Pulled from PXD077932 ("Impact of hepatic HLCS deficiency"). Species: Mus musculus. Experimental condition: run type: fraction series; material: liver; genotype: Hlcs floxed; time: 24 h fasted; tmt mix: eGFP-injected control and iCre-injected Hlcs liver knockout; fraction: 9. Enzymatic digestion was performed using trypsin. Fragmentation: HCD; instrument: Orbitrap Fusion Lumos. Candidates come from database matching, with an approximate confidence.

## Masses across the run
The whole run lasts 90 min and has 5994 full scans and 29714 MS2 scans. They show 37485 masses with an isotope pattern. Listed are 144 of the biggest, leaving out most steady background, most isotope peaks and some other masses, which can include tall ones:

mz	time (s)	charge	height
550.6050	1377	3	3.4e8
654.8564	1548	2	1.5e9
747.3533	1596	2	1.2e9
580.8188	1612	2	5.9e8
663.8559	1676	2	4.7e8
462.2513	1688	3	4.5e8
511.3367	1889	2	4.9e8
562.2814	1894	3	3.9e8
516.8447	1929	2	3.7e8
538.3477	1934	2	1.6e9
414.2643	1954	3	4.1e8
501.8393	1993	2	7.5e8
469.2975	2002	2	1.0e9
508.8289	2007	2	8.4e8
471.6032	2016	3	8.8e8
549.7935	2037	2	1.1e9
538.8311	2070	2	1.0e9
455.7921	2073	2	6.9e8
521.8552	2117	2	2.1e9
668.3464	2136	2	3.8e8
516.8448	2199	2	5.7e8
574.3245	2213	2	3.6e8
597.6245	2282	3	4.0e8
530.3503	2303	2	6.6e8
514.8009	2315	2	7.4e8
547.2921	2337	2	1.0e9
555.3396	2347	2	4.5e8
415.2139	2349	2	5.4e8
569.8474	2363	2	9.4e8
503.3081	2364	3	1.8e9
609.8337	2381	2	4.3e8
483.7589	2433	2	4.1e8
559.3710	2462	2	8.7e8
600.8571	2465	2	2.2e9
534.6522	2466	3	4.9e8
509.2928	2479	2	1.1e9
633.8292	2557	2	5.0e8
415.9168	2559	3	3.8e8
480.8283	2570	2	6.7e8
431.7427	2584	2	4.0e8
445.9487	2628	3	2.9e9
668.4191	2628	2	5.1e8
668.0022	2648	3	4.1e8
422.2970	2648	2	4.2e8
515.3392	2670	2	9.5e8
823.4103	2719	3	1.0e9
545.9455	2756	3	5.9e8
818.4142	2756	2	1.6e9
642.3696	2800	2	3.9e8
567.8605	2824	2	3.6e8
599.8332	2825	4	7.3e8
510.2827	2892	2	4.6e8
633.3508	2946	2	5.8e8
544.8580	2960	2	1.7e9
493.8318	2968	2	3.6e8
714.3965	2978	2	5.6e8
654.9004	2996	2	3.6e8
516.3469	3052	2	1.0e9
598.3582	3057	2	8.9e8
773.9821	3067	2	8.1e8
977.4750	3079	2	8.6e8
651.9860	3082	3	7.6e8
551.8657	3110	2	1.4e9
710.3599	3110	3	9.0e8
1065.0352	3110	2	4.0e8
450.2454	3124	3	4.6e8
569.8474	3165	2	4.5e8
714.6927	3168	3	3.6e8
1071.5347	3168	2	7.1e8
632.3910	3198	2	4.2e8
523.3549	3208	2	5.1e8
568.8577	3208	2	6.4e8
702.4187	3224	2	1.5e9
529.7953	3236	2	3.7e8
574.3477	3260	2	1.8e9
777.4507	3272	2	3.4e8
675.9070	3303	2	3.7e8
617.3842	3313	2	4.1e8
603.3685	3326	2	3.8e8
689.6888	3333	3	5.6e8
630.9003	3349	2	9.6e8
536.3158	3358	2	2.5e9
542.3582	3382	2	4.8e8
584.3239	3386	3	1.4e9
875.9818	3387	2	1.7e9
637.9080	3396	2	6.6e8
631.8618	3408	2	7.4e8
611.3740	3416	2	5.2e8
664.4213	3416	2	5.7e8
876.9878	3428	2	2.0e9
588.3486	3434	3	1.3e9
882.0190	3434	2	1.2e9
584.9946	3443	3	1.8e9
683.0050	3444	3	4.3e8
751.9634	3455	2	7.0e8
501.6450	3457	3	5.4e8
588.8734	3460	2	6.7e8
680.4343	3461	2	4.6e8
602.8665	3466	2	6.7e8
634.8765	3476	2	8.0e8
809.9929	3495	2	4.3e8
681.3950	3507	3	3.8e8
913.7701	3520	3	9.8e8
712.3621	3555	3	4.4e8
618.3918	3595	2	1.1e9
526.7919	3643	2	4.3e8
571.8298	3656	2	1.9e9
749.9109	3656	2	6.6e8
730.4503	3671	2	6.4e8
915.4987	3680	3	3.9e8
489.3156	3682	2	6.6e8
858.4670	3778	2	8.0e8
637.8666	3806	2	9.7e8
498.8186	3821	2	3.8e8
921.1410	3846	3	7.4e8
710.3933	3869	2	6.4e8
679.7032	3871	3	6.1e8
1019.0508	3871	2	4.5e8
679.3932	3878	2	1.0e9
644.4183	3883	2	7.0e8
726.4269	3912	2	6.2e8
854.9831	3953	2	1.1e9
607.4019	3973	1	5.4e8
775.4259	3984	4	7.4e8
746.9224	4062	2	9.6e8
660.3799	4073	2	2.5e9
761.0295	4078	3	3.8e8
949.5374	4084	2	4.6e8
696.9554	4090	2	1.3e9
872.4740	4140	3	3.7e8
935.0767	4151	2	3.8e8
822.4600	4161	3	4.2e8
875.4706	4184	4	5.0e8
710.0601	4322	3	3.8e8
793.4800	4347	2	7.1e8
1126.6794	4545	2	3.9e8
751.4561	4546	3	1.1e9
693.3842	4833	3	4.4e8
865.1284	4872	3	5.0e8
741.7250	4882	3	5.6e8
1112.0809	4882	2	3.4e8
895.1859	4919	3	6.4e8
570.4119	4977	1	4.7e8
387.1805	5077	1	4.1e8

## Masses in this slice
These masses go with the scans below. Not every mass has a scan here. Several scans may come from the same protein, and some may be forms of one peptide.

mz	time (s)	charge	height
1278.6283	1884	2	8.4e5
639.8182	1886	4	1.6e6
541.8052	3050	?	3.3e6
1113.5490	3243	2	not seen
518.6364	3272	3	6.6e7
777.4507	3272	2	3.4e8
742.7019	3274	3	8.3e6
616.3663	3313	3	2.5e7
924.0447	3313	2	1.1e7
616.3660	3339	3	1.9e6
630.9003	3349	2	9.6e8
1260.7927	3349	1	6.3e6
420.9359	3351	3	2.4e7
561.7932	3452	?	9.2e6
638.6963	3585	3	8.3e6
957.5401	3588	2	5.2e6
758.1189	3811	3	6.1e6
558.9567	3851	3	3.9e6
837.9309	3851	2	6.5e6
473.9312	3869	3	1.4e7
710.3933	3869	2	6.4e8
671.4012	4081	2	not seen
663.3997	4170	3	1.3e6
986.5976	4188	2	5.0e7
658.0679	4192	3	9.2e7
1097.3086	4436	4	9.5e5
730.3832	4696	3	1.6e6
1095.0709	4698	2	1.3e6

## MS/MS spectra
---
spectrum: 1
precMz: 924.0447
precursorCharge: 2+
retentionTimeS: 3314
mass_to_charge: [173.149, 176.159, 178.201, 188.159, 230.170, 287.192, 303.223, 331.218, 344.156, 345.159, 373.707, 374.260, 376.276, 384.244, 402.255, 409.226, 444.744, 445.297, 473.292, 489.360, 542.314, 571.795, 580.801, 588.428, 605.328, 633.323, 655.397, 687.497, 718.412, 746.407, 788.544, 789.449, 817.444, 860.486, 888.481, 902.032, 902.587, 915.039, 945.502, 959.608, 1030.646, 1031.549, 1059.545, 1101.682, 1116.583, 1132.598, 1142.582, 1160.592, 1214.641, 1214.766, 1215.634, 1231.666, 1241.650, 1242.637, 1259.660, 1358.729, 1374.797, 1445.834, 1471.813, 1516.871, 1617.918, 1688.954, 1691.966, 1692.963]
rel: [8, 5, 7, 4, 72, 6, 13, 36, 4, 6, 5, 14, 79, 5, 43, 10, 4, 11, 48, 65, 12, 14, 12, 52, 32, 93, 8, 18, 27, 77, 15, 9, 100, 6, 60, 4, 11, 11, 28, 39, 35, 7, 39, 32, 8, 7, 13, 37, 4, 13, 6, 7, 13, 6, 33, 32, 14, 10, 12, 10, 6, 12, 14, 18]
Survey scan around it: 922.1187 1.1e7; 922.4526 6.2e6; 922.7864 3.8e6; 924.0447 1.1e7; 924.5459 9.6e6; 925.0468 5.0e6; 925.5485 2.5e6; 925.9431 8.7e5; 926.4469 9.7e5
Top hit: [+229.1629]-TAAC[+57.0215]LAAGNTVVIK[+229.1629] 99%
Peaks accounted for: 230.170 (whole tag), 303.223 (a1), 331.218 (b1), 344.156 (int. AGNT), 345.159 (int. AC[+57.0215]L), 374.260 (a2), 376.276 (y1), 384.244 (b2-18), 402.255 (b2), 445.297 (a3), 473.292 (b3), 489.360 (y2), 588.428 (y3), 605.328 (a4), 633.323 (b4), 687.497 (y4), 718.412 (a5), 746.407 (b5), 788.544 (y5), 789.449 (a6), 817.444 (b6), 860.486 (a7), 888.481 (b7), 902.587 (y6), 915.039 (prec-18(2+)), 945.502 (b8), 959.608 (y7), 1030.646 (y8), 1031.549 (a9), 1059.545 (b9), 1101.682 (y9), 1132.598 (a10), 1142.582 (b10-18), 1160.592 (b10), 1214.766 (y10), 1231.666 (a11), 1241.650 (b11-18), 1242.637 (b11-17), 1259.660 (b11), 1358.729 (b12), 1374.797 (y11), 1445.834 (y12), 1471.813 (b13), 1516.871 (y13)

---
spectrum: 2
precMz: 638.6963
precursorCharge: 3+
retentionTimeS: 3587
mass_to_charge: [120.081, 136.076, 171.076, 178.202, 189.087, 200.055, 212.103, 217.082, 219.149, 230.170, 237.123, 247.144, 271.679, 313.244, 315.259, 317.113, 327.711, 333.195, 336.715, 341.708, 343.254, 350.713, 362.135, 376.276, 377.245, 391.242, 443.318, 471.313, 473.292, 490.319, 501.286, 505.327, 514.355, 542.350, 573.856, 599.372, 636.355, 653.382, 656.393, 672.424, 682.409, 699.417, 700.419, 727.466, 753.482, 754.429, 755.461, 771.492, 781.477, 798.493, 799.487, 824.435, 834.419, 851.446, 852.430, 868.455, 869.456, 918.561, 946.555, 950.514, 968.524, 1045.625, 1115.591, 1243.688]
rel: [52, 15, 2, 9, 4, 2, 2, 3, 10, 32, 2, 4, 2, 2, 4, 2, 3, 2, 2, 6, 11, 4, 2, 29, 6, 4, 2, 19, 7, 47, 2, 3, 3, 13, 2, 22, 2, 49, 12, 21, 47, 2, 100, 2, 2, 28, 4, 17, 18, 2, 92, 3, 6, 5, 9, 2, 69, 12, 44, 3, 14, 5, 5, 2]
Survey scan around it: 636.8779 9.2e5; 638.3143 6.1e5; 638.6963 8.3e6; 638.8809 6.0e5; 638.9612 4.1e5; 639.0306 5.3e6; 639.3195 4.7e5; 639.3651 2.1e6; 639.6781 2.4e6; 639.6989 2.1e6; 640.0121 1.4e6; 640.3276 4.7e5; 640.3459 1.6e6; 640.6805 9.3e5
Top hit: [+229.1629]-LQAGTVFVN[+0.9840]TYNK[+229.1629] 99%
Peaks accounted for: 120.081 (imm. F), 136.076 (imm. Y), 189.087 (int. N[+0.9840]T-28), 217.082 (int. N[+0.9840]T), 219.149 (int. VF-28), 230.170 (whole tag), 247.144 (int. VF), 315.259 (a1), 343.254 (b1), 376.276 (y1), 443.318 (a2), 471.313 (b2), 473.292 (y2-17), 490.319 (y2), 514.355 (a3), 542.350 (b3), 599.372 (b4), 636.355 (y3-17), 653.382 (y3), 672.424 (a5), 682.409 (b5-18), 700.419 (b5), 754.429 (y4), 771.492 (a6), 781.477 (b6-18), 799.487 (b6), 851.446 (y5-18), 852.430 (y5-17), 869.456 (y5), 918.561 (a7), 946.555 (b7), 950.514 (y6-18), 968.524 (y6), 1045.625 (b8), 1115.591 (y7), 1243.688 (b10-18)

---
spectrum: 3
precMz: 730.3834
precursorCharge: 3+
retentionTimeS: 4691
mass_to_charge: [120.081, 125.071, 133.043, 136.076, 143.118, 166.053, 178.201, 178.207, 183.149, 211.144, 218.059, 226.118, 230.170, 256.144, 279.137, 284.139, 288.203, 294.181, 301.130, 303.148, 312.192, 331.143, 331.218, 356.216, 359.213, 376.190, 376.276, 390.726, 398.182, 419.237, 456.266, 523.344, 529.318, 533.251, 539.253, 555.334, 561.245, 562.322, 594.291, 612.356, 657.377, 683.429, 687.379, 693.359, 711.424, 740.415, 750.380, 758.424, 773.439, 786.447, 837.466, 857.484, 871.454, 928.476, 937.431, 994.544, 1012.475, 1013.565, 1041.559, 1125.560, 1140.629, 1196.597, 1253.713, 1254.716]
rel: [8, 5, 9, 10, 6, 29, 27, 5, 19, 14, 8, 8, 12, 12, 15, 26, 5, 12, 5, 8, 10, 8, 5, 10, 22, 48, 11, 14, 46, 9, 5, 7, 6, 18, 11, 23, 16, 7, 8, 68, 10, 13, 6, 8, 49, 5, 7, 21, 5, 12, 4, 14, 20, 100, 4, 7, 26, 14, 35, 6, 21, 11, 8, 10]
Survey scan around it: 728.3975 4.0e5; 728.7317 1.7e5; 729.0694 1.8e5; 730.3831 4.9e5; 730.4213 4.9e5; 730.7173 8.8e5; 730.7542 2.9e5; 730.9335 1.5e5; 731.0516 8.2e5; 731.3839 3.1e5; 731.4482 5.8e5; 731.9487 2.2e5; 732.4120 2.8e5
Top hit: [+229.1629]-EPVGVC[+57.0215]GIVIPWNYPLM[+15.9949] 99%
Peaks accounted for: 133.043 (imm. C(cam)), 136.076 (imm. Y), 166.053 (y1), 183.149 (int. IP-28), 211.144 (int. IP), 218.059 (int. C[+57.0215]G), 230.170 (whole tag), 256.144 (int. PW-28), 279.137 (y2), 284.139 (int. PW), 301.130 (int. WN), 312.192 (y3-64), 331.143 (int. C[+57.0215]GI), 331.218 (a1), 359.213 (b1), 376.190 (y3), 398.182 (int. PWN), 456.266 (b2), 539.253 (y4), 555.334 (b3), 561.245 (int. PWNY), 612.356 (b4), 683.429 (a5), 711.424 (b5), 871.454 (b6), 928.476 (b7), 1013.565 (a8), 1041.559 (b8), 1140.629 (b9), 1253.713 (b10), 1254.716 (b10+i)

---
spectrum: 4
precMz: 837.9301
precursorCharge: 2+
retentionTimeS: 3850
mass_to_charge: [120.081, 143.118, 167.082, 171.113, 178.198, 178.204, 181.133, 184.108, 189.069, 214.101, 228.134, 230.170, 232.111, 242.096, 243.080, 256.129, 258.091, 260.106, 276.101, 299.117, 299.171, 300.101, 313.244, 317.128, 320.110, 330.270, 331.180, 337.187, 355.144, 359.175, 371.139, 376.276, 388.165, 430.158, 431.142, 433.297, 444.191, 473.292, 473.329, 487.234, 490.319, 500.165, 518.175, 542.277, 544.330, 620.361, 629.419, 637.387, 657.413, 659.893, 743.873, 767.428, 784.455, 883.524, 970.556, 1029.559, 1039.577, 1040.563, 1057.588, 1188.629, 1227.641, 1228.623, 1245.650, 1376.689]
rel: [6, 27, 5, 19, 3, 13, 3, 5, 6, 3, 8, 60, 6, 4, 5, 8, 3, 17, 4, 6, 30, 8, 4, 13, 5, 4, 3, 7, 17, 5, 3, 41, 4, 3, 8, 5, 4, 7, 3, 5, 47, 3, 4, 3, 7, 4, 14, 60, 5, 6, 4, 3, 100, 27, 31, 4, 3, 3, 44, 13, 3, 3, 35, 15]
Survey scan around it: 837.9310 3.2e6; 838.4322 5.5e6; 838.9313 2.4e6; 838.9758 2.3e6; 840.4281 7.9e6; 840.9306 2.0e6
Top hit: AVQMGMSSVFFNK[+229.1629] 99%
Peaks accounted for: 120.081 (imm. F), 143.118 (a2), 171.113 (b2), 189.069 (int. MG), 228.134 (int. VQ), 230.170 (whole tag), 232.111 (int. QM-28), 258.091 (int. GMS-18), 260.106 (int. QM), 276.101 (int. GMS), 299.171 (b3), 317.128 (int. QMG), 320.110 (int. MGM), 359.175 (int. VQM), 376.276 (y1), 473.292 (y2-17), 487.234 (b5), 490.319 (y2), 620.361 (y3-17), 637.387 (y3), 743.873 (y11-18(2+)), 767.428 (y4-17), 784.455 (y4), 883.524 (y5), 970.556 (y6), 1039.577 (y7-18), 1040.563 (y7-17), 1057.588 (y7), 1188.629 (y8), 1227.641 (y9-18), 1228.623 (y9-17), 1245.650 (y9), 1376.689 (y10)

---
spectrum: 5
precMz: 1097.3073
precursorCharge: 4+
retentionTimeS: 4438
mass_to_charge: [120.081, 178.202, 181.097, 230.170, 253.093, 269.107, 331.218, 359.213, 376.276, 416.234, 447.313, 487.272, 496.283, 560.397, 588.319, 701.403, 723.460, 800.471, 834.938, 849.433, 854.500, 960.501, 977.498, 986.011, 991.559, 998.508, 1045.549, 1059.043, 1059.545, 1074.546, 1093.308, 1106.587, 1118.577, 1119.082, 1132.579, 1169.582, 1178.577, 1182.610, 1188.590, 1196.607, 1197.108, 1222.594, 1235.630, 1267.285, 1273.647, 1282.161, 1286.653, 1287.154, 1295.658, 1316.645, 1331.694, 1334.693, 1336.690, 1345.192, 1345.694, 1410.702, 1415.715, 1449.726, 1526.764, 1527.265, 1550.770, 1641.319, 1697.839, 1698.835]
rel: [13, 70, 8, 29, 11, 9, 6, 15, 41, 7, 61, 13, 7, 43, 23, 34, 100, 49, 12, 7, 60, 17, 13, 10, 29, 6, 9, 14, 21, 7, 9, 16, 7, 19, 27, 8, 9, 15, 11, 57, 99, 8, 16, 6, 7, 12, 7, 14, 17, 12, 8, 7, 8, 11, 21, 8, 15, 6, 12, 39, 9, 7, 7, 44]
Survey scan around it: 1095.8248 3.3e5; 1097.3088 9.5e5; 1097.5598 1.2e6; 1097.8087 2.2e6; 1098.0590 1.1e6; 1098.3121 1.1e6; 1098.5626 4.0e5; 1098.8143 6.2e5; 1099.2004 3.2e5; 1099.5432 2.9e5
Top hit: [+229.1629]-EGATLVC[+57.0215]GGNQVPRPGFFFQPTVFTDVEDHMYIAK[+229.1629] 99%
Peaks accounted for: 120.081 (imm. F), 230.170 (whole tag), 253.093 (int. DH), 269.107 (int. HM), 331.218 (a1), 359.213 (b1), 376.276 (y1), 416.234 (b2), 447.313 (y2), 487.272 (b3), 496.283 (y6(2+)), 560.397 (y3), 588.319 (b4), 701.403 (b5), 723.460 (y4), 800.471 (b6), 834.938 (b14(2+)), 854.500 (y5), 960.501 (b7), 991.559 (y6), 1059.043 (b18(2+)), 1059.545 (b18(2+)+i), 1074.546 (b9), 1106.587 (y7), 1132.579 (b19(2+)), 1188.590 (b10), 1196.607 (b20(2+)), 1197.108 (b20(2+)+i), 1235.630 (y8), 1286.653 (b22-18(2+)), 1287.154 (b22-17(2+)), 1295.658 (b22(2+)), 1316.645 (b11), 1334.693 (y9), 1345.192 (b23(2+)), 1345.694 (b23(2+)+i), 1415.715 (b12), 1449.726 (y10), 1526.764 (b26(2+)), 1527.265 (y24-17(2+)), 1550.770 (y11), 1697.839 (y12)

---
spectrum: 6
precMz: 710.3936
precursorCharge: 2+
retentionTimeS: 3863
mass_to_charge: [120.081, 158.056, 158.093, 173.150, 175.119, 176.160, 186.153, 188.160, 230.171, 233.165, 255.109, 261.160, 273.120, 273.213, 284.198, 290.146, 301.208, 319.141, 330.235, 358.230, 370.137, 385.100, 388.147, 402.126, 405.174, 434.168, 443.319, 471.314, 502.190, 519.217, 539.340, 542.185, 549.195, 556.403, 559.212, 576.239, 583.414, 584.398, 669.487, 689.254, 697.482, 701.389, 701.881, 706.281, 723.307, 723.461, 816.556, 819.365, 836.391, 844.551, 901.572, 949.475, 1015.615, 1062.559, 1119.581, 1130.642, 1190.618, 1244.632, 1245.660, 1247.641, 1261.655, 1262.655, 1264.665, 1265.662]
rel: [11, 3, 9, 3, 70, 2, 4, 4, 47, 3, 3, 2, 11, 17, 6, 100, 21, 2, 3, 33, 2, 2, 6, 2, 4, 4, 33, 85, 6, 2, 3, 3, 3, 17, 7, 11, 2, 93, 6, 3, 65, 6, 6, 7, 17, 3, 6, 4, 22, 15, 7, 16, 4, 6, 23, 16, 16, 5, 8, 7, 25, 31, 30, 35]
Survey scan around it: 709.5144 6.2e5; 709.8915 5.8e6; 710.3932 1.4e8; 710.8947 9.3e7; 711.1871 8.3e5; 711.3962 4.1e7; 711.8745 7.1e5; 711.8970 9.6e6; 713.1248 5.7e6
Top hit: [+229.1629]-AGLILFGNDDR 99%
Peaks accounted for: 120.081 (imm. F), 158.093 (y1-17), 175.119 (y1), 230.171 (whole tag), 233.165 (int. LF-28), 261.160 (int. LF), 273.120 (y2-17), 273.213 (a1), 284.198 (int. GLI), 290.146 (y2), 301.208 (b1), 319.141 (int. FGN), 330.235 (a2), 358.230 (b2), 388.147 (y3-17), 402.126 (int. GNDD), 405.174 (y3), 434.168 (int. FGND), 443.319 (a3), 471.314 (b3), 502.190 (y4-17), 519.217 (y4), 556.403 (a4), 559.212 (y5-17), 576.239 (y5), 584.398 (b4), 669.487 (a5), 697.482 (b5), 701.389 (prec-18(2+)), 701.881 (prec-17(2+)), 706.281 (y6-17), 723.307 (y6), 816.556 (a6), 819.365 (y7-17), 836.391 (y7), 844.551 (b6), 901.572 (b7), 949.475 (y8), 1015.615 (b8), 1062.559 (y9), 1119.581 (y10), 1130.642 (b9), 1245.660 (b10)

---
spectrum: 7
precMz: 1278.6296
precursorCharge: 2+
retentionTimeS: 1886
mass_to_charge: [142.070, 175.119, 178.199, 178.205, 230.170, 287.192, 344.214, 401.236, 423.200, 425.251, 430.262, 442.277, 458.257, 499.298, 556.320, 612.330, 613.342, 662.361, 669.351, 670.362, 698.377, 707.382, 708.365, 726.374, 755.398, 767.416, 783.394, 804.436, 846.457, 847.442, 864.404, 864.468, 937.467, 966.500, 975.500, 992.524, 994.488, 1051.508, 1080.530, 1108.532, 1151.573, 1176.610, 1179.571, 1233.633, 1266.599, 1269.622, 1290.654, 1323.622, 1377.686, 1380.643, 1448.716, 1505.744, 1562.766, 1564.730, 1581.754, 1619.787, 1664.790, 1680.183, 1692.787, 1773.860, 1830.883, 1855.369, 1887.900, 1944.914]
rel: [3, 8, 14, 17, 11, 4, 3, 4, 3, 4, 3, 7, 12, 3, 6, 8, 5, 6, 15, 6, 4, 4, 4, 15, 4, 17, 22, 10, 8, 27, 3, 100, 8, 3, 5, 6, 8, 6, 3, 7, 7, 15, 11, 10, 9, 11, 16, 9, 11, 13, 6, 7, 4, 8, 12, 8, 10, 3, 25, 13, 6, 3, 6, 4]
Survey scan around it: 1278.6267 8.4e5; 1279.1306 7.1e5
Top hit: [+229.1629]-GGGGPGGGGPGGGGASGGPSQPPGGGGPGIR 99%
Peaks accounted for: 175.119 (y1), 230.170 (whole tag), 287.192 (b1), 344.214 (b2), 401.236 (b3), 423.200 (int. PGGGGP), 425.251 (y4-17), 430.262 (a4), 442.277 (y4), 458.257 (b4), 499.298 (y5), 556.320 (y6), 612.330 (b6), 613.342 (y7), 669.351 (b7), 670.362 (y8), 698.377 (a8), 708.365 (b8-18), 726.374 (b8), 755.398 (a9), 767.416 (y9), 783.394 (b9), 847.442 (y10-17), 864.468 (y10), 937.467 (b11), 966.500 (a12), 975.500 (y11-17), 992.524 (y11), 994.488 (b12), 1051.508 (b13), 1080.530 (a14), 1108.532 (b14), 1151.573 (a15), 1176.610 (y13), 1179.571 (b15), 1233.633 (y14), 1266.599 (b16), 1269.622 (prec-18(2+)), 1290.654 (y15), 1323.622 (b17), 1377.686 (y16), 1380.643 (b18), 1448.716 (y17), 1505.744 (y18), 1562.766 (y19), 1564.730 (b20), 1619.787 (y20), 1664.790 (a21), 1692.787 (b21), 1773.860 (y22), 1830.883 (y23), 1887.900 (y24), 1944.914 (y25)

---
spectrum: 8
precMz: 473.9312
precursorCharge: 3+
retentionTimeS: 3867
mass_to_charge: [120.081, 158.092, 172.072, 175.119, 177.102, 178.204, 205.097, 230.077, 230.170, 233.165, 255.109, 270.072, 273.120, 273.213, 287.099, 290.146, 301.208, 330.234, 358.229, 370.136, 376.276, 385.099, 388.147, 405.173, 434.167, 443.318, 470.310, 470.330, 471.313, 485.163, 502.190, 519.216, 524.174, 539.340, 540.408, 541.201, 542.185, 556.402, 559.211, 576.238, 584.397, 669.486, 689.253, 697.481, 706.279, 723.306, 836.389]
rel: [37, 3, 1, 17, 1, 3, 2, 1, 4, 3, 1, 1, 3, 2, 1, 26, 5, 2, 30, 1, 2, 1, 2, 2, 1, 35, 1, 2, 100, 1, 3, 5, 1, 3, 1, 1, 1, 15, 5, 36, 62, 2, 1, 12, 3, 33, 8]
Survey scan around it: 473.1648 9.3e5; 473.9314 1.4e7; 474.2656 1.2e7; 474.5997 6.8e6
The same neutral mass as scan 6, at another charge and at about the same time. Recurring here: that scan's b5, y1, y2, y3, y4, y5, y6 and y7.
Top hit: [+229.1629]-AGLILFGNDDR 99%
Peaks accounted for: 120.081 (imm. F), 158.092 (y1-17), 172.072 (int. GN), 175.119 (y1), 177.102 (int. FG-28), 205.097 (int. FG), 230.077 (int. ND), 230.170 (whole tag), 273.120 (y2-17), 273.213 (a1), 287.099 (int. GND), 290.146 (y2), 301.208 (b1), 330.234 (a2), 358.229 (b2), 388.147 (y3-17), 405.173 (y3), 434.167 (int. FGND), 443.318 (a3), 471.313 (b3), 502.190 (y4-17), 519.216 (y4), 556.402 (a4), 559.211 (y5-17), 576.238 (y5), 584.397 (b4), 669.486 (a5), 697.481 (b5), 706.279 (y6-17), 723.306 (y6), 836.389 (y7)

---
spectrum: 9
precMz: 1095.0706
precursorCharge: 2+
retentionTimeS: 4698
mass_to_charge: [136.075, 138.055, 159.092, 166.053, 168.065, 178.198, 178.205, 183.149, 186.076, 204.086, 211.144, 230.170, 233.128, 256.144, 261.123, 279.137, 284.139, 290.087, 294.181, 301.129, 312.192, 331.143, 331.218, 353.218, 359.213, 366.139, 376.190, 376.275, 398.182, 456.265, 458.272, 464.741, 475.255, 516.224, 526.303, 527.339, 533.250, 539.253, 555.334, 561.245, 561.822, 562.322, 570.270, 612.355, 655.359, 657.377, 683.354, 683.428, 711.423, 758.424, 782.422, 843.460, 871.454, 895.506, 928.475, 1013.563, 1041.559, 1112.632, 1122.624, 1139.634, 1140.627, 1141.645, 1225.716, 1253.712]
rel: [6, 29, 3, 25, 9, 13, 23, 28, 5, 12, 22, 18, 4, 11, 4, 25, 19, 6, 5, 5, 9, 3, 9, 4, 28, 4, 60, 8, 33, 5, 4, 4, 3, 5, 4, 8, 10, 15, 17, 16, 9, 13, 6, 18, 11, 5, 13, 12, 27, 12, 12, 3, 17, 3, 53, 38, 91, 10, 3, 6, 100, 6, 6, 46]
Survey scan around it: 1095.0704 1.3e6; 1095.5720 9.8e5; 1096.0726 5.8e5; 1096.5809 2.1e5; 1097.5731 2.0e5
The same neutral mass as scan 3, at another charge and at about the same time. Recurring here: scan 3's b7, b8, b9, b10, y1, y2, y3 and y4.
Top hit: [+229.1629]-EPVGVC[+57.0215]GIVIPWNYPLM[+15.9949] 99%
Peaks accounted for: 136.075 (imm. Y), 159.092 (imm. W), 166.053 (y1), 183.149 (int. IP-28), 211.144 (int. IP), 230.170 (whole tag), 233.128 (int. YP-28), 256.144 (int. PW-28), 261.123 (int. YP), 279.137 (y2), 284.139 (int. PW), 301.129 (int. WN), 312.192 (y3-64), 331.143 (int. C[+57.0215]GI), 331.218 (a1), 353.218 (int. PVGV), 359.213 (b1), 376.190 (y3), 398.182 (int. PWN), 456.265 (b2), 475.255 (y4-64), 527.339 (a3), 539.253 (y4), 555.334 (b3), 561.245 (int. PWNY), 570.270 (int. PVGVC[+57.0215]G), 612.355 (b4), 683.428 (a5), 711.423 (b5), 843.460 (a6), 871.454 (b6), 928.475 (b7), 1013.563 (a8), 1041.559 (b8), 1112.632 (a9), 1122.624 (b9-18), 1140.627 (b9), 1225.716 (a10), 1253.712 (b10)

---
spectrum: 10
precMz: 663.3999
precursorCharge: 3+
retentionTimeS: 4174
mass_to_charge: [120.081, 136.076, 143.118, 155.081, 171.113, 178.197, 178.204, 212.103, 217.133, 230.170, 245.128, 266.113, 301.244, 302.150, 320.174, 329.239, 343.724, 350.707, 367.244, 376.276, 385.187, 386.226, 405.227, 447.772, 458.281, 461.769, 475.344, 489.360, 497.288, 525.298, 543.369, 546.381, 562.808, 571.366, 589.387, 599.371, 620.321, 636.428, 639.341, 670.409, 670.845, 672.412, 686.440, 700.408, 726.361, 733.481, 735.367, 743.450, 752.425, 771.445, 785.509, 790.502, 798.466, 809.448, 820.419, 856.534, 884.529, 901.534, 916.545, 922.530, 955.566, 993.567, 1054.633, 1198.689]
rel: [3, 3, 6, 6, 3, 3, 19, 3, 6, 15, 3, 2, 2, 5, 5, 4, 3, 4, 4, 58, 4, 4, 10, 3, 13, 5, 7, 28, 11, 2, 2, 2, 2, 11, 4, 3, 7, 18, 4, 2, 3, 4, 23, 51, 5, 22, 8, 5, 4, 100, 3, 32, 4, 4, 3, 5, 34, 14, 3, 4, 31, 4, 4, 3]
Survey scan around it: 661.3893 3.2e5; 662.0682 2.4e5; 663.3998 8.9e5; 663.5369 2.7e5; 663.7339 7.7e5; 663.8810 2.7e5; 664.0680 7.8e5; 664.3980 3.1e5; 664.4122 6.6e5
Top hit: no confident match

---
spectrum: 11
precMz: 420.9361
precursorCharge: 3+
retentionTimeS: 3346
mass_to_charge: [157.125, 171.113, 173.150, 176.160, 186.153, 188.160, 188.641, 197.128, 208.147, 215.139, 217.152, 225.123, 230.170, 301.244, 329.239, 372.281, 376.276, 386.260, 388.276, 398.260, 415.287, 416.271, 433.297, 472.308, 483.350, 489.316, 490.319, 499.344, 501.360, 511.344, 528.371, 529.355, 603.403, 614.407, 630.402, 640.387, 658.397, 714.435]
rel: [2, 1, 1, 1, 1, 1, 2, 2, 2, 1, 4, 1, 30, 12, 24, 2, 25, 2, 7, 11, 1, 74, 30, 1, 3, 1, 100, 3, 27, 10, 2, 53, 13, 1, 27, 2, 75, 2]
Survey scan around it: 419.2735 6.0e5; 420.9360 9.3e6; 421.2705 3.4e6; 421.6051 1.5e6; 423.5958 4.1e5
Top hit: [+229.1629]-VSLELGGK[+229.1629] 99%
Peaks accounted for: 171.113 (int. LG), 188.641 (y1(2+)), 217.152 (y2(2+)), 230.170 (whole tag), 301.244 (a1), 329.239 (b1), 376.276 (y1), 388.276 (a2), 398.260 (b2-18), 415.287 (y2-18), 416.271 (b2), 433.297 (y2), 472.308 (y3-18), 490.319 (y3), 501.360 (a3), 511.344 (b3-18), 529.355 (b3), 603.403 (y4), 630.402 (a4), 640.387 (b4-18), 658.397 (b4), 714.435 (y5-18)

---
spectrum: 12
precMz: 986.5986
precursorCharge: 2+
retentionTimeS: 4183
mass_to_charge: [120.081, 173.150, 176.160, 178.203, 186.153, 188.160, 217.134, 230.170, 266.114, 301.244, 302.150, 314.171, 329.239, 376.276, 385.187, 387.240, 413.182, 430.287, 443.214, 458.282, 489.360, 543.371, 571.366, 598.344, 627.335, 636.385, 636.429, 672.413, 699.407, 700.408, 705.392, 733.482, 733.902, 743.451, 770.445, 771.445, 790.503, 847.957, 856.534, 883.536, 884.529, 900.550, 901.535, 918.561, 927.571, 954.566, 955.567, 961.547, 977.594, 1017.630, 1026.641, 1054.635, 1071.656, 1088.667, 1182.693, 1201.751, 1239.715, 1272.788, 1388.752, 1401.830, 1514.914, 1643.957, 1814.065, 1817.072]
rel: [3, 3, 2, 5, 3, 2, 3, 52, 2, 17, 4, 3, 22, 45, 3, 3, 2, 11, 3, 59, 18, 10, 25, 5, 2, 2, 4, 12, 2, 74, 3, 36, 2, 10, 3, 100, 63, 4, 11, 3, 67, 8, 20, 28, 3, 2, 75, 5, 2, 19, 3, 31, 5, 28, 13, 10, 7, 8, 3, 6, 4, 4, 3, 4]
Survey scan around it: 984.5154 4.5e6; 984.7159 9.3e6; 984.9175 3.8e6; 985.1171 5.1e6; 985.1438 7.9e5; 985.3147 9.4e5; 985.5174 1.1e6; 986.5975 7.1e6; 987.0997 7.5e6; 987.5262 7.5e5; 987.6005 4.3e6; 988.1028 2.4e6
Top hit: [+229.1629]-VEIEAIAVQGPFIK[+229.1629] 99%
Peaks accounted for: 120.081 (imm. F), 230.170 (whole tag), 301.244 (a1), 302.150 (int. GPF), 314.171 (int. IEA), 329.239 (b1), 376.276 (y1), 430.287 (a2), 443.214 (int. EIEA), 458.282 (b2), 489.360 (y2), 543.371 (a3), 571.366 (b3), 636.429 (y3), 672.413 (a4), 700.408 (b4), 733.482 (y4), 743.451 (a5), 771.445 (b5), 790.503 (y5), 856.534 (a6), 884.529 (b6), 901.535 (y6-17), 918.561 (y6), 927.571 (a7), 955.567 (b7), 977.594 (prec-18(2+)), 1017.630 (y7), 1026.641 (a8), 1054.635 (b8), 1088.667 (y8), 1182.693 (b9), 1201.751 (y9), 1239.715 (b10), 1272.788 (y10), 1401.830 (y11), 1514.914 (y12), 1643.957 (y13)

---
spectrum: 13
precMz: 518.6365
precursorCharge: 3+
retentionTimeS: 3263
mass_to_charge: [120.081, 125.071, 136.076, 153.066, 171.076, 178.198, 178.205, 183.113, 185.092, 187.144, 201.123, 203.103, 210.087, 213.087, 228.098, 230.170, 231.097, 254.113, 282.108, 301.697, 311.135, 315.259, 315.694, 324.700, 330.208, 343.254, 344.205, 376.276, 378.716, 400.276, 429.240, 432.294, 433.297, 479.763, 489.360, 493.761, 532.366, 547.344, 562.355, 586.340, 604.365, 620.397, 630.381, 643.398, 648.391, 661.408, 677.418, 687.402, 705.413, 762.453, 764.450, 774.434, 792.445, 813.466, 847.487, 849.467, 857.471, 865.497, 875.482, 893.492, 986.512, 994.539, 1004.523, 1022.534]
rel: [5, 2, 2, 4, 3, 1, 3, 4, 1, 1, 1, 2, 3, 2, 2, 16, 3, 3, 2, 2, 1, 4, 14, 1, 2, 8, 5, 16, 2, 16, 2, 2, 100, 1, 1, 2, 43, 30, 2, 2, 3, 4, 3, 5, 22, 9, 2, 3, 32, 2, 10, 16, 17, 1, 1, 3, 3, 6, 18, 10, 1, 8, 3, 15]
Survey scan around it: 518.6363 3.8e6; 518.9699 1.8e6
Top hit: [+229.1629]-IGFTGSTEVGK[+229.1629] 99%
Peaks accounted for: 120.081 (imm. F), 203.103 (int. TE-28), 213.087 (int. TE-18), 230.170 (whole tag), 231.097 (int. TE), 315.259 (a1), 343.254 (b1), 376.276 (y1), 400.276 (b2), 433.297 (y2), 532.366 (y3), 547.344 (b3), 620.397 (a4), 630.381 (b4-18), 643.398 (y4-18), 648.391 (b4), 661.408 (y4), 677.418 (a5), 687.402 (b5-18), 705.413 (b5), 762.453 (y5), 764.450 (a6), 774.434 (b6-18), 792.445 (b6), 865.497 (a7), 875.482 (b7-18), 893.492 (b7), 994.539 (a8), 1004.523 (b8-18), 1022.534 (b8)

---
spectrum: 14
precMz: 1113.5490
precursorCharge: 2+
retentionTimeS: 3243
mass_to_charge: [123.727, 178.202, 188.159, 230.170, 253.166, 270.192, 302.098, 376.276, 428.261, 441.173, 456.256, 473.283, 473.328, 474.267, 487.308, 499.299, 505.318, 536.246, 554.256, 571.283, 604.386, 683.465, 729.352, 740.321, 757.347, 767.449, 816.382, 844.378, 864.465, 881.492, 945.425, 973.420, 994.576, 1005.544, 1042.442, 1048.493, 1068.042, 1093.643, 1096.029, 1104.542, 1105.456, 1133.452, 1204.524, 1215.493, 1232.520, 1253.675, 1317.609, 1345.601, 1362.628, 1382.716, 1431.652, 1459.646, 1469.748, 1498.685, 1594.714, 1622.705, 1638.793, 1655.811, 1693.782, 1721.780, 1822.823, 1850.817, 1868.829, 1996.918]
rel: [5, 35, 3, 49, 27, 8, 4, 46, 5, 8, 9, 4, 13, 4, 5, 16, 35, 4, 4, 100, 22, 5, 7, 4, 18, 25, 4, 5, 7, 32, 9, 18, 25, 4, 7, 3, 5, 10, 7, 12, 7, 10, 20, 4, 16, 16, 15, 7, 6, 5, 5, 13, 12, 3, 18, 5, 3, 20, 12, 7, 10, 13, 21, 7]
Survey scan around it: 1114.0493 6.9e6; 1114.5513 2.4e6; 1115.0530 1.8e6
Top hit: LRGEDGESEC[+57.0215]VINYVEK[+229.1629] 99%
Peaks accounted for: 230.170 (whole tag), 253.166 (b2-17), 270.192 (b2), 302.098 (int. GED), 376.276 (y1), 428.261 (a4), 456.256 (b4), 487.308 (y2-18), 505.318 (y2), 554.256 (b5-17), 571.283 (b5), 604.386 (y3), 729.352 (a7), 740.321 (b7-17), 757.347 (b7), 767.449 (y4), 816.382 (a8), 844.378 (b8), 864.465 (y5-17), 881.492 (y5), 945.425 (a9), 973.420 (b9), 994.576 (y6), 1048.493 (y16-17(2+)), 1093.643 (y7), 1104.542 (prec-18(2+)), 1105.456 (a10), 1133.452 (b10), 1204.524 (a11), 1215.493 (b11-17), 1232.520 (b11), 1253.675 (y8), 1317.609 (a12), 1345.601 (b12), 1382.716 (y9), 1431.652 (a13), 1459.646 (b13), 1469.748 (y10), 1594.714 (a14), 1622.705 (b14), 1638.793 (y12-17), 1655.811 (y12), 1693.782 (a15), 1721.780 (b15), 1822.823 (a16), 1850.817 (b16)

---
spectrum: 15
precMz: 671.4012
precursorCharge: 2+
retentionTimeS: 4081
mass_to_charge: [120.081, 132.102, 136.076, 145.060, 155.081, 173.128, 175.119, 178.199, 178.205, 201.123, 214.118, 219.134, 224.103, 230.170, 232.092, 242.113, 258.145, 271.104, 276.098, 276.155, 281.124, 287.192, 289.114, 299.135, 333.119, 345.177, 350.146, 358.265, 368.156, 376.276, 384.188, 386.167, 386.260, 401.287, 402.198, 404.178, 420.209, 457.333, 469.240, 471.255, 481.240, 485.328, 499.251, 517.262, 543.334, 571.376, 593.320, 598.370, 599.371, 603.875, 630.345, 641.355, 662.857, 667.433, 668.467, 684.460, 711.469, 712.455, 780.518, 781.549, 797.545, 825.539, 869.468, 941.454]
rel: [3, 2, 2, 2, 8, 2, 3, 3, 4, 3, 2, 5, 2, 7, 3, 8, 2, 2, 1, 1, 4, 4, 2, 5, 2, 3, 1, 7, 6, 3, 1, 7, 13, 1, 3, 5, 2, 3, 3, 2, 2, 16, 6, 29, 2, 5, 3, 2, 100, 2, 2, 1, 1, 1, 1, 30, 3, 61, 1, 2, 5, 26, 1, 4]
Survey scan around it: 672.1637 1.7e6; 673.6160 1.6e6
Top hit: [+229.1629]-GVVNILPGSGSL 99%
Peaks accounted for: 132.102 (y1), 145.060 (int. GS), 155.081 (int. PG), 201.123 (y2-18), 214.118 (int. VN), 219.134 (y2), 224.103 (int. PGS-18), 230.170 (whole tag), 232.092 (int. SGS), 242.113 (int. PGS), 258.145 (y3-18), 276.155 (y3), 287.192 (b1), 289.114 (int. GSGS), 299.135 (int. PGSG), 345.177 (y4-18), 358.265 (a2), 386.167 (int. PGSGS), 386.260 (b2), 402.198 (y5-18), 420.209 (y5), 457.333 (a3), 485.328 (b3), 499.251 (y6-18), 517.262 (y6), 571.376 (a4), 599.371 (b4), 630.345 (y7), 684.460 (a5), 712.455 (b5), 797.545 (a6), 825.539 (b6)

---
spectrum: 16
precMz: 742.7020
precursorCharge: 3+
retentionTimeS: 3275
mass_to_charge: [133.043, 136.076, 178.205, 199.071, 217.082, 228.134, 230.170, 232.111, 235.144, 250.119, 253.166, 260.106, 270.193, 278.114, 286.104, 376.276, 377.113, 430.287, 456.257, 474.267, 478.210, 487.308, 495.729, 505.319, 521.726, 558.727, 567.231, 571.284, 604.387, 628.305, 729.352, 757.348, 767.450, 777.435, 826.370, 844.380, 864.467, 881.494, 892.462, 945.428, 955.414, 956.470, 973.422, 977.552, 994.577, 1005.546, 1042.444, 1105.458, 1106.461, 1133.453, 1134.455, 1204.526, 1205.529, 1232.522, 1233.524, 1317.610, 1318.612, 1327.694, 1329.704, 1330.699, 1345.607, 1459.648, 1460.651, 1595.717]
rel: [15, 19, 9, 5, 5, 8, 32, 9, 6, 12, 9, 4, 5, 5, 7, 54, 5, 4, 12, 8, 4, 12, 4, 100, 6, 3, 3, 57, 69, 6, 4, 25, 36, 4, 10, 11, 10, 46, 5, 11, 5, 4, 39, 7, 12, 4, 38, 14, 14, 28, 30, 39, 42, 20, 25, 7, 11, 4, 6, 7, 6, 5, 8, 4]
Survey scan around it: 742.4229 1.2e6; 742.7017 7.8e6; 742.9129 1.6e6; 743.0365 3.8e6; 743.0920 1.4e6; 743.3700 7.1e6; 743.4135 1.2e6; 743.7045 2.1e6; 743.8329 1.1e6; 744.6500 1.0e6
Same neutral mass as scan 14, at another charge. Recurring here: that scan's b12, b13, y1, y2, y3, y4, y5 and y6.
Top hit: LRGEDGESEC[+57.0215]VINYVEK[+229.1629] 99%
Peaks accounted for: 133.043 (imm. C(cam)), 136.076 (imm. Y), 199.071 (int. ES-18), 217.082 (int. ES), 228.134 (int. IN), 230.170 (whole tag), 232.111 (int. C[+57.0215]V-28), 250.119 (int. NY-28), 253.166 (y2(2+)), 260.106 (int. C[+57.0215]V), 270.193 (b2), 278.114 (int. NY), 376.276 (y1), 377.113 (int. SEC[+57.0215]), 456.257 (b4), 478.210 (b9-18(2+)), 487.308 (y2-18), 505.319 (y2), 567.231 (b10(2+)), 571.284 (b5), 604.387 (y3), 628.305 (b6), 729.352 (a7), 757.348 (b7), 767.450 (y4), 826.370 (b8-18), 844.380 (b8), 864.467 (y5-17), 881.494 (y5), 945.428 (a9), 955.414 (b9-18), 973.422 (b9), 977.552 (y6-17), 994.577 (y6), 1105.458 (a10), 1106.461 (a10+i), 1133.453 (b10), 1134.455 (b10+i), 1204.526 (a11), 1205.529 (a11+i), 1232.522 (b11), 1233.524 (b11+i), 1317.610 (a12), 1318.612 (a12+i), 1345.607 (b12), 1459.648 (b13), 1460.651 (b13+i)

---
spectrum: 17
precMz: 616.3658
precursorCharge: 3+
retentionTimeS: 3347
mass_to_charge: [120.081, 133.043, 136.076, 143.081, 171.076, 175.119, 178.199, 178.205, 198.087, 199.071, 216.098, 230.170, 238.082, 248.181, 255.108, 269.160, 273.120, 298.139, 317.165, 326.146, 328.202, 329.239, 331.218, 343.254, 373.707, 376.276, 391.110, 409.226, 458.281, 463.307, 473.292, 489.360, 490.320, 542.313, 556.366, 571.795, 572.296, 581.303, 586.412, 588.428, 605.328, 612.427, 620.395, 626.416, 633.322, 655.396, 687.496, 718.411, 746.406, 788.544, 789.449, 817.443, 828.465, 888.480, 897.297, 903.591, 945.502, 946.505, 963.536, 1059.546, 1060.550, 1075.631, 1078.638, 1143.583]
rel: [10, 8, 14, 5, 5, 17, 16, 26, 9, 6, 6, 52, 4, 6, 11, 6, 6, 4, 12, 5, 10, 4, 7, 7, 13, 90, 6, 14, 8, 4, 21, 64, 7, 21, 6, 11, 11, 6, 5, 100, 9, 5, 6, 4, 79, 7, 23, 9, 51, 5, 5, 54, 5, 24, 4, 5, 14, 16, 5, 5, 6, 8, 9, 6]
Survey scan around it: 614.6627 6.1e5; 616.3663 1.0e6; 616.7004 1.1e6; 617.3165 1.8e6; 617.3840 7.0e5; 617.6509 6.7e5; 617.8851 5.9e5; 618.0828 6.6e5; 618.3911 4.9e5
Same neutral mass as scan 1, at another charge. Shared peaks include scan 1's b7, b8, b9, y1, y2, y3, y4 and y5.
Top hit: [+229.1629]-TAAC[+57.0215]LAAGNTVVIK[+229.1629] 99%
Peaks accounted for: 133.043 (imm. C(cam)), 143.081 (int. AA), 198.087 (int. NT-18), 216.098 (int. NT), 230.170 (whole tag), 255.108 (int. GNT-18), 273.120 (int. GNT), 331.218 (b1), 376.276 (y1), 473.292 (b3), 489.360 (y2), 588.428 (y3), 605.328 (a4), 633.322 (b4), 687.496 (y4), 718.411 (a5), 746.406 (b5), 788.544 (y5), 789.449 (a6), 817.443 (b6), 888.480 (b7), 945.502 (b8), 946.505 (b8+i), 1059.546 (b9), 1060.550 (b9+i)

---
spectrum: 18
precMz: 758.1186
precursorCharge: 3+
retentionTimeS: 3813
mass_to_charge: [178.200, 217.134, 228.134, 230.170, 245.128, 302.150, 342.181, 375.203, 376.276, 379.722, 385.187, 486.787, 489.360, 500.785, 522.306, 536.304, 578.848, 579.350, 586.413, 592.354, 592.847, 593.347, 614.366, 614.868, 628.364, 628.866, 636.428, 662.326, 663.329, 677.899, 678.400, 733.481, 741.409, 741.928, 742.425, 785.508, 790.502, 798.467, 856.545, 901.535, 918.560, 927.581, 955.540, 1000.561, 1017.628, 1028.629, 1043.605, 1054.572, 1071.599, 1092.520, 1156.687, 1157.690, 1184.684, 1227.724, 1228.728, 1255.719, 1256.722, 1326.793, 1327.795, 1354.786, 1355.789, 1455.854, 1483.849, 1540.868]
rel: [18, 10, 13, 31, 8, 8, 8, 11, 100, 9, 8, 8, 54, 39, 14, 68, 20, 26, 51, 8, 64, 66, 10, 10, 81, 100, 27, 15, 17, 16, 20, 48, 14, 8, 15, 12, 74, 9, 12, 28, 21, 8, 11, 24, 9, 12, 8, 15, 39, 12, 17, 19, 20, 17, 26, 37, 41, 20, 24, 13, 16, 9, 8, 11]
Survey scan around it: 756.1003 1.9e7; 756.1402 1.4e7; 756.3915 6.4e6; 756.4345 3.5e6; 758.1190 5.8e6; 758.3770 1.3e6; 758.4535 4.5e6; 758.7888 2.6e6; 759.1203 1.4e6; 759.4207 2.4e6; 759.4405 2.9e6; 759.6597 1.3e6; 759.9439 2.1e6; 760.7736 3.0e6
Compared with scan 12, this peptide measures about 300.15 Da heavier. Shared peaks include that scan's y1, y2, y3, y4, y5, y6 and y7. Moved by the same mass: that scan's b4 to 1000.561 (b7 here), b5 to 1071.599 (b8 here), b6 to 1184.684 (b9 here), b7 to 1255.719 (b10 here), b8 to 1354.786 (b11 here).
Top hit: [+229.1629]-GSRVEIEAIAVQGPFIK[+229.1629] 99%
Peaks accounted for: 217.134 (int. PF-28), 228.134 (int. VQ), 230.170 (whole tag), 245.128 (int. PF), 302.150 (int. GPF), 376.276 (y1), 379.722 (b5(2+)), 489.360 (y2), 500.785 (b7(2+)), 536.304 (b8(2+)), 592.847 (b9(2+)), 593.347 (b9(2+)+i), 628.364 (b10(2+)), 628.866 (b10(2+)+i), 636.428 (y3), 677.899 (b11(2+)), 678.400 (b11(2+)+i), 733.481 (y4), 741.409 (b5-17), 741.928 (b12(2+)), 742.425 (b12(2+)+i), 790.502 (y5), 901.535 (y6-17), 918.560 (y6), 1000.561 (b7), 1017.628 (y7), 1043.605 (a8), 1054.572 (b8-17), 1071.599 (b8), 1156.687 (a9), 1157.690 (a9+i), 1184.684 (b9), 1227.724 (a10), 1228.728 (a10+i), 1255.719 (b10), 1256.722 (b10+i), 1326.793 (a11), 1327.795 (a11+i), 1354.786 (b11), 1355.789 (b11+i)

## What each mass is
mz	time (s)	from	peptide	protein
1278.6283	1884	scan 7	[+229.1629]-GGGGPGGGGPGGGGASGGPSQPPGGGGPGIR	Khsrp
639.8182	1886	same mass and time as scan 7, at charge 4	[+229.1629]-GGGGPGGGGPGGGGASGGPSQPPGGGGPGIR	Khsrp
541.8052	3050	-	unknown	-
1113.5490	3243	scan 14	LRGEDGESEC[+57.0215]VINYVEK[+229.1629]	Aldh1l1
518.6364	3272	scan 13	[+229.1629]-IGFTGSTEVGK[+229.1629]	Aldh1l1
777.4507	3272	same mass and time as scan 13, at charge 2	[+229.1629]-IGFTGSTEVGK[+229.1629]	Aldh1l1
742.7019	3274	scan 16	LRGEDGESEC[+57.0215]VINYVEK[+229.1629]	Aldh1l1
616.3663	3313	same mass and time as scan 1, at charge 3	[+229.1629]-TAAC[+57.0215]LAAGNTVVIK[+229.1629]	Aldh1l1
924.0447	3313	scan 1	[+229.1629]-TAAC[+57.0215]LAAGNTVVIK[+229.1629]	Aldh1l1
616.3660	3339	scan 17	[+229.1629]-TAAC[+57.0215]LAAGNTVVIK[+229.1629]	Aldh1l1
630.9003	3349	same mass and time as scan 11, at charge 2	[+229.1629]-VSLELGGK[+229.1629]	Aldh1l1 (or a close relative)
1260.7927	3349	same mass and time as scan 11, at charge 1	[+229.1629]-VSLELGGK[+229.1629]	Aldh1l1 (or a close relative)
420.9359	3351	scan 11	[+229.1629]-VSLELGGK[+229.1629]	Aldh1l1 (or a close relative)
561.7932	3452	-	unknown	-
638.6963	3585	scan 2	[+229.1629]-LQAGTVFVN[+0.9840]TYNK[+229.1629]	Aldh1l1
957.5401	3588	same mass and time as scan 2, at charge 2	[+229.1629]-LQAGTVFVN[+0.9840]TYNK[+229.1629]	Aldh1l1
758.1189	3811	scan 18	[+229.1629]-GSRVEIEAIAVQGPFIK[+229.1629]	Rida
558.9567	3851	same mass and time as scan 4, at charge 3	AVQMGMSSVFFNK[+229.1629]	Aldh1l1
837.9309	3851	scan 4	AVQMGMSSVFFNK[+229.1629]	Aldh1l1
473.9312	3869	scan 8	[+229.1629]-AGLILFGNDDR	Aldh1l1
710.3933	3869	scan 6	[+229.1629]-AGLILFGNDDR	Aldh1l1
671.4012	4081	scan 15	[+229.1629]-GVVNILPGSGSL	Aldh1l1
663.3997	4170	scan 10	unknown	-
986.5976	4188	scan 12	[+229.1629]-VEIEAIAVQGPFIK[+229.1629]	Rida
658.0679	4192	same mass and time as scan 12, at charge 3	[+229.1629]-VEIEAIAVQGPFIK[+229.1629]	Rida
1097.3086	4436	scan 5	[+229.1629]-EGATLVC[+57.0215]GGNQVPRPGFFFQPTVFTDVEDHMYIAK[+229.1629]	Aldh1l1
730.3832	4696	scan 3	[+229.1629]-EPVGVC[+57.0215]GIVIPWNYPLM[+15.9949]	Aldh1l1
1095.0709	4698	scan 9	[+229.1629]-EPVGVC[+57.0215]GIVIPWNYPLM[+15.9949]	Aldh1l1

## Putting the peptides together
- Scans 1, 2, 3, 4, 5, 6, 8, 9, 11, 13, 14, 15, 16 and 17: 10 peptides of Cytosolic 10-formyltetrahydrofolate dehydrogenase (Aldh1l1, Q8R0Y6). These scans cover residues 275-285, 395-411, 562-578, 584-597, 621-632, 646-656, 670-677, 691-703, 768-802 and 853-865 of its 902 residues. 1 of the peptides could also come from a close relative.
- Scans 12 and 18: 2 peptides of 2-iminobutanoate/2-iminopropanoate deaminase (Rida, P52760). These scans cover residues 118-134 of its 135 residues.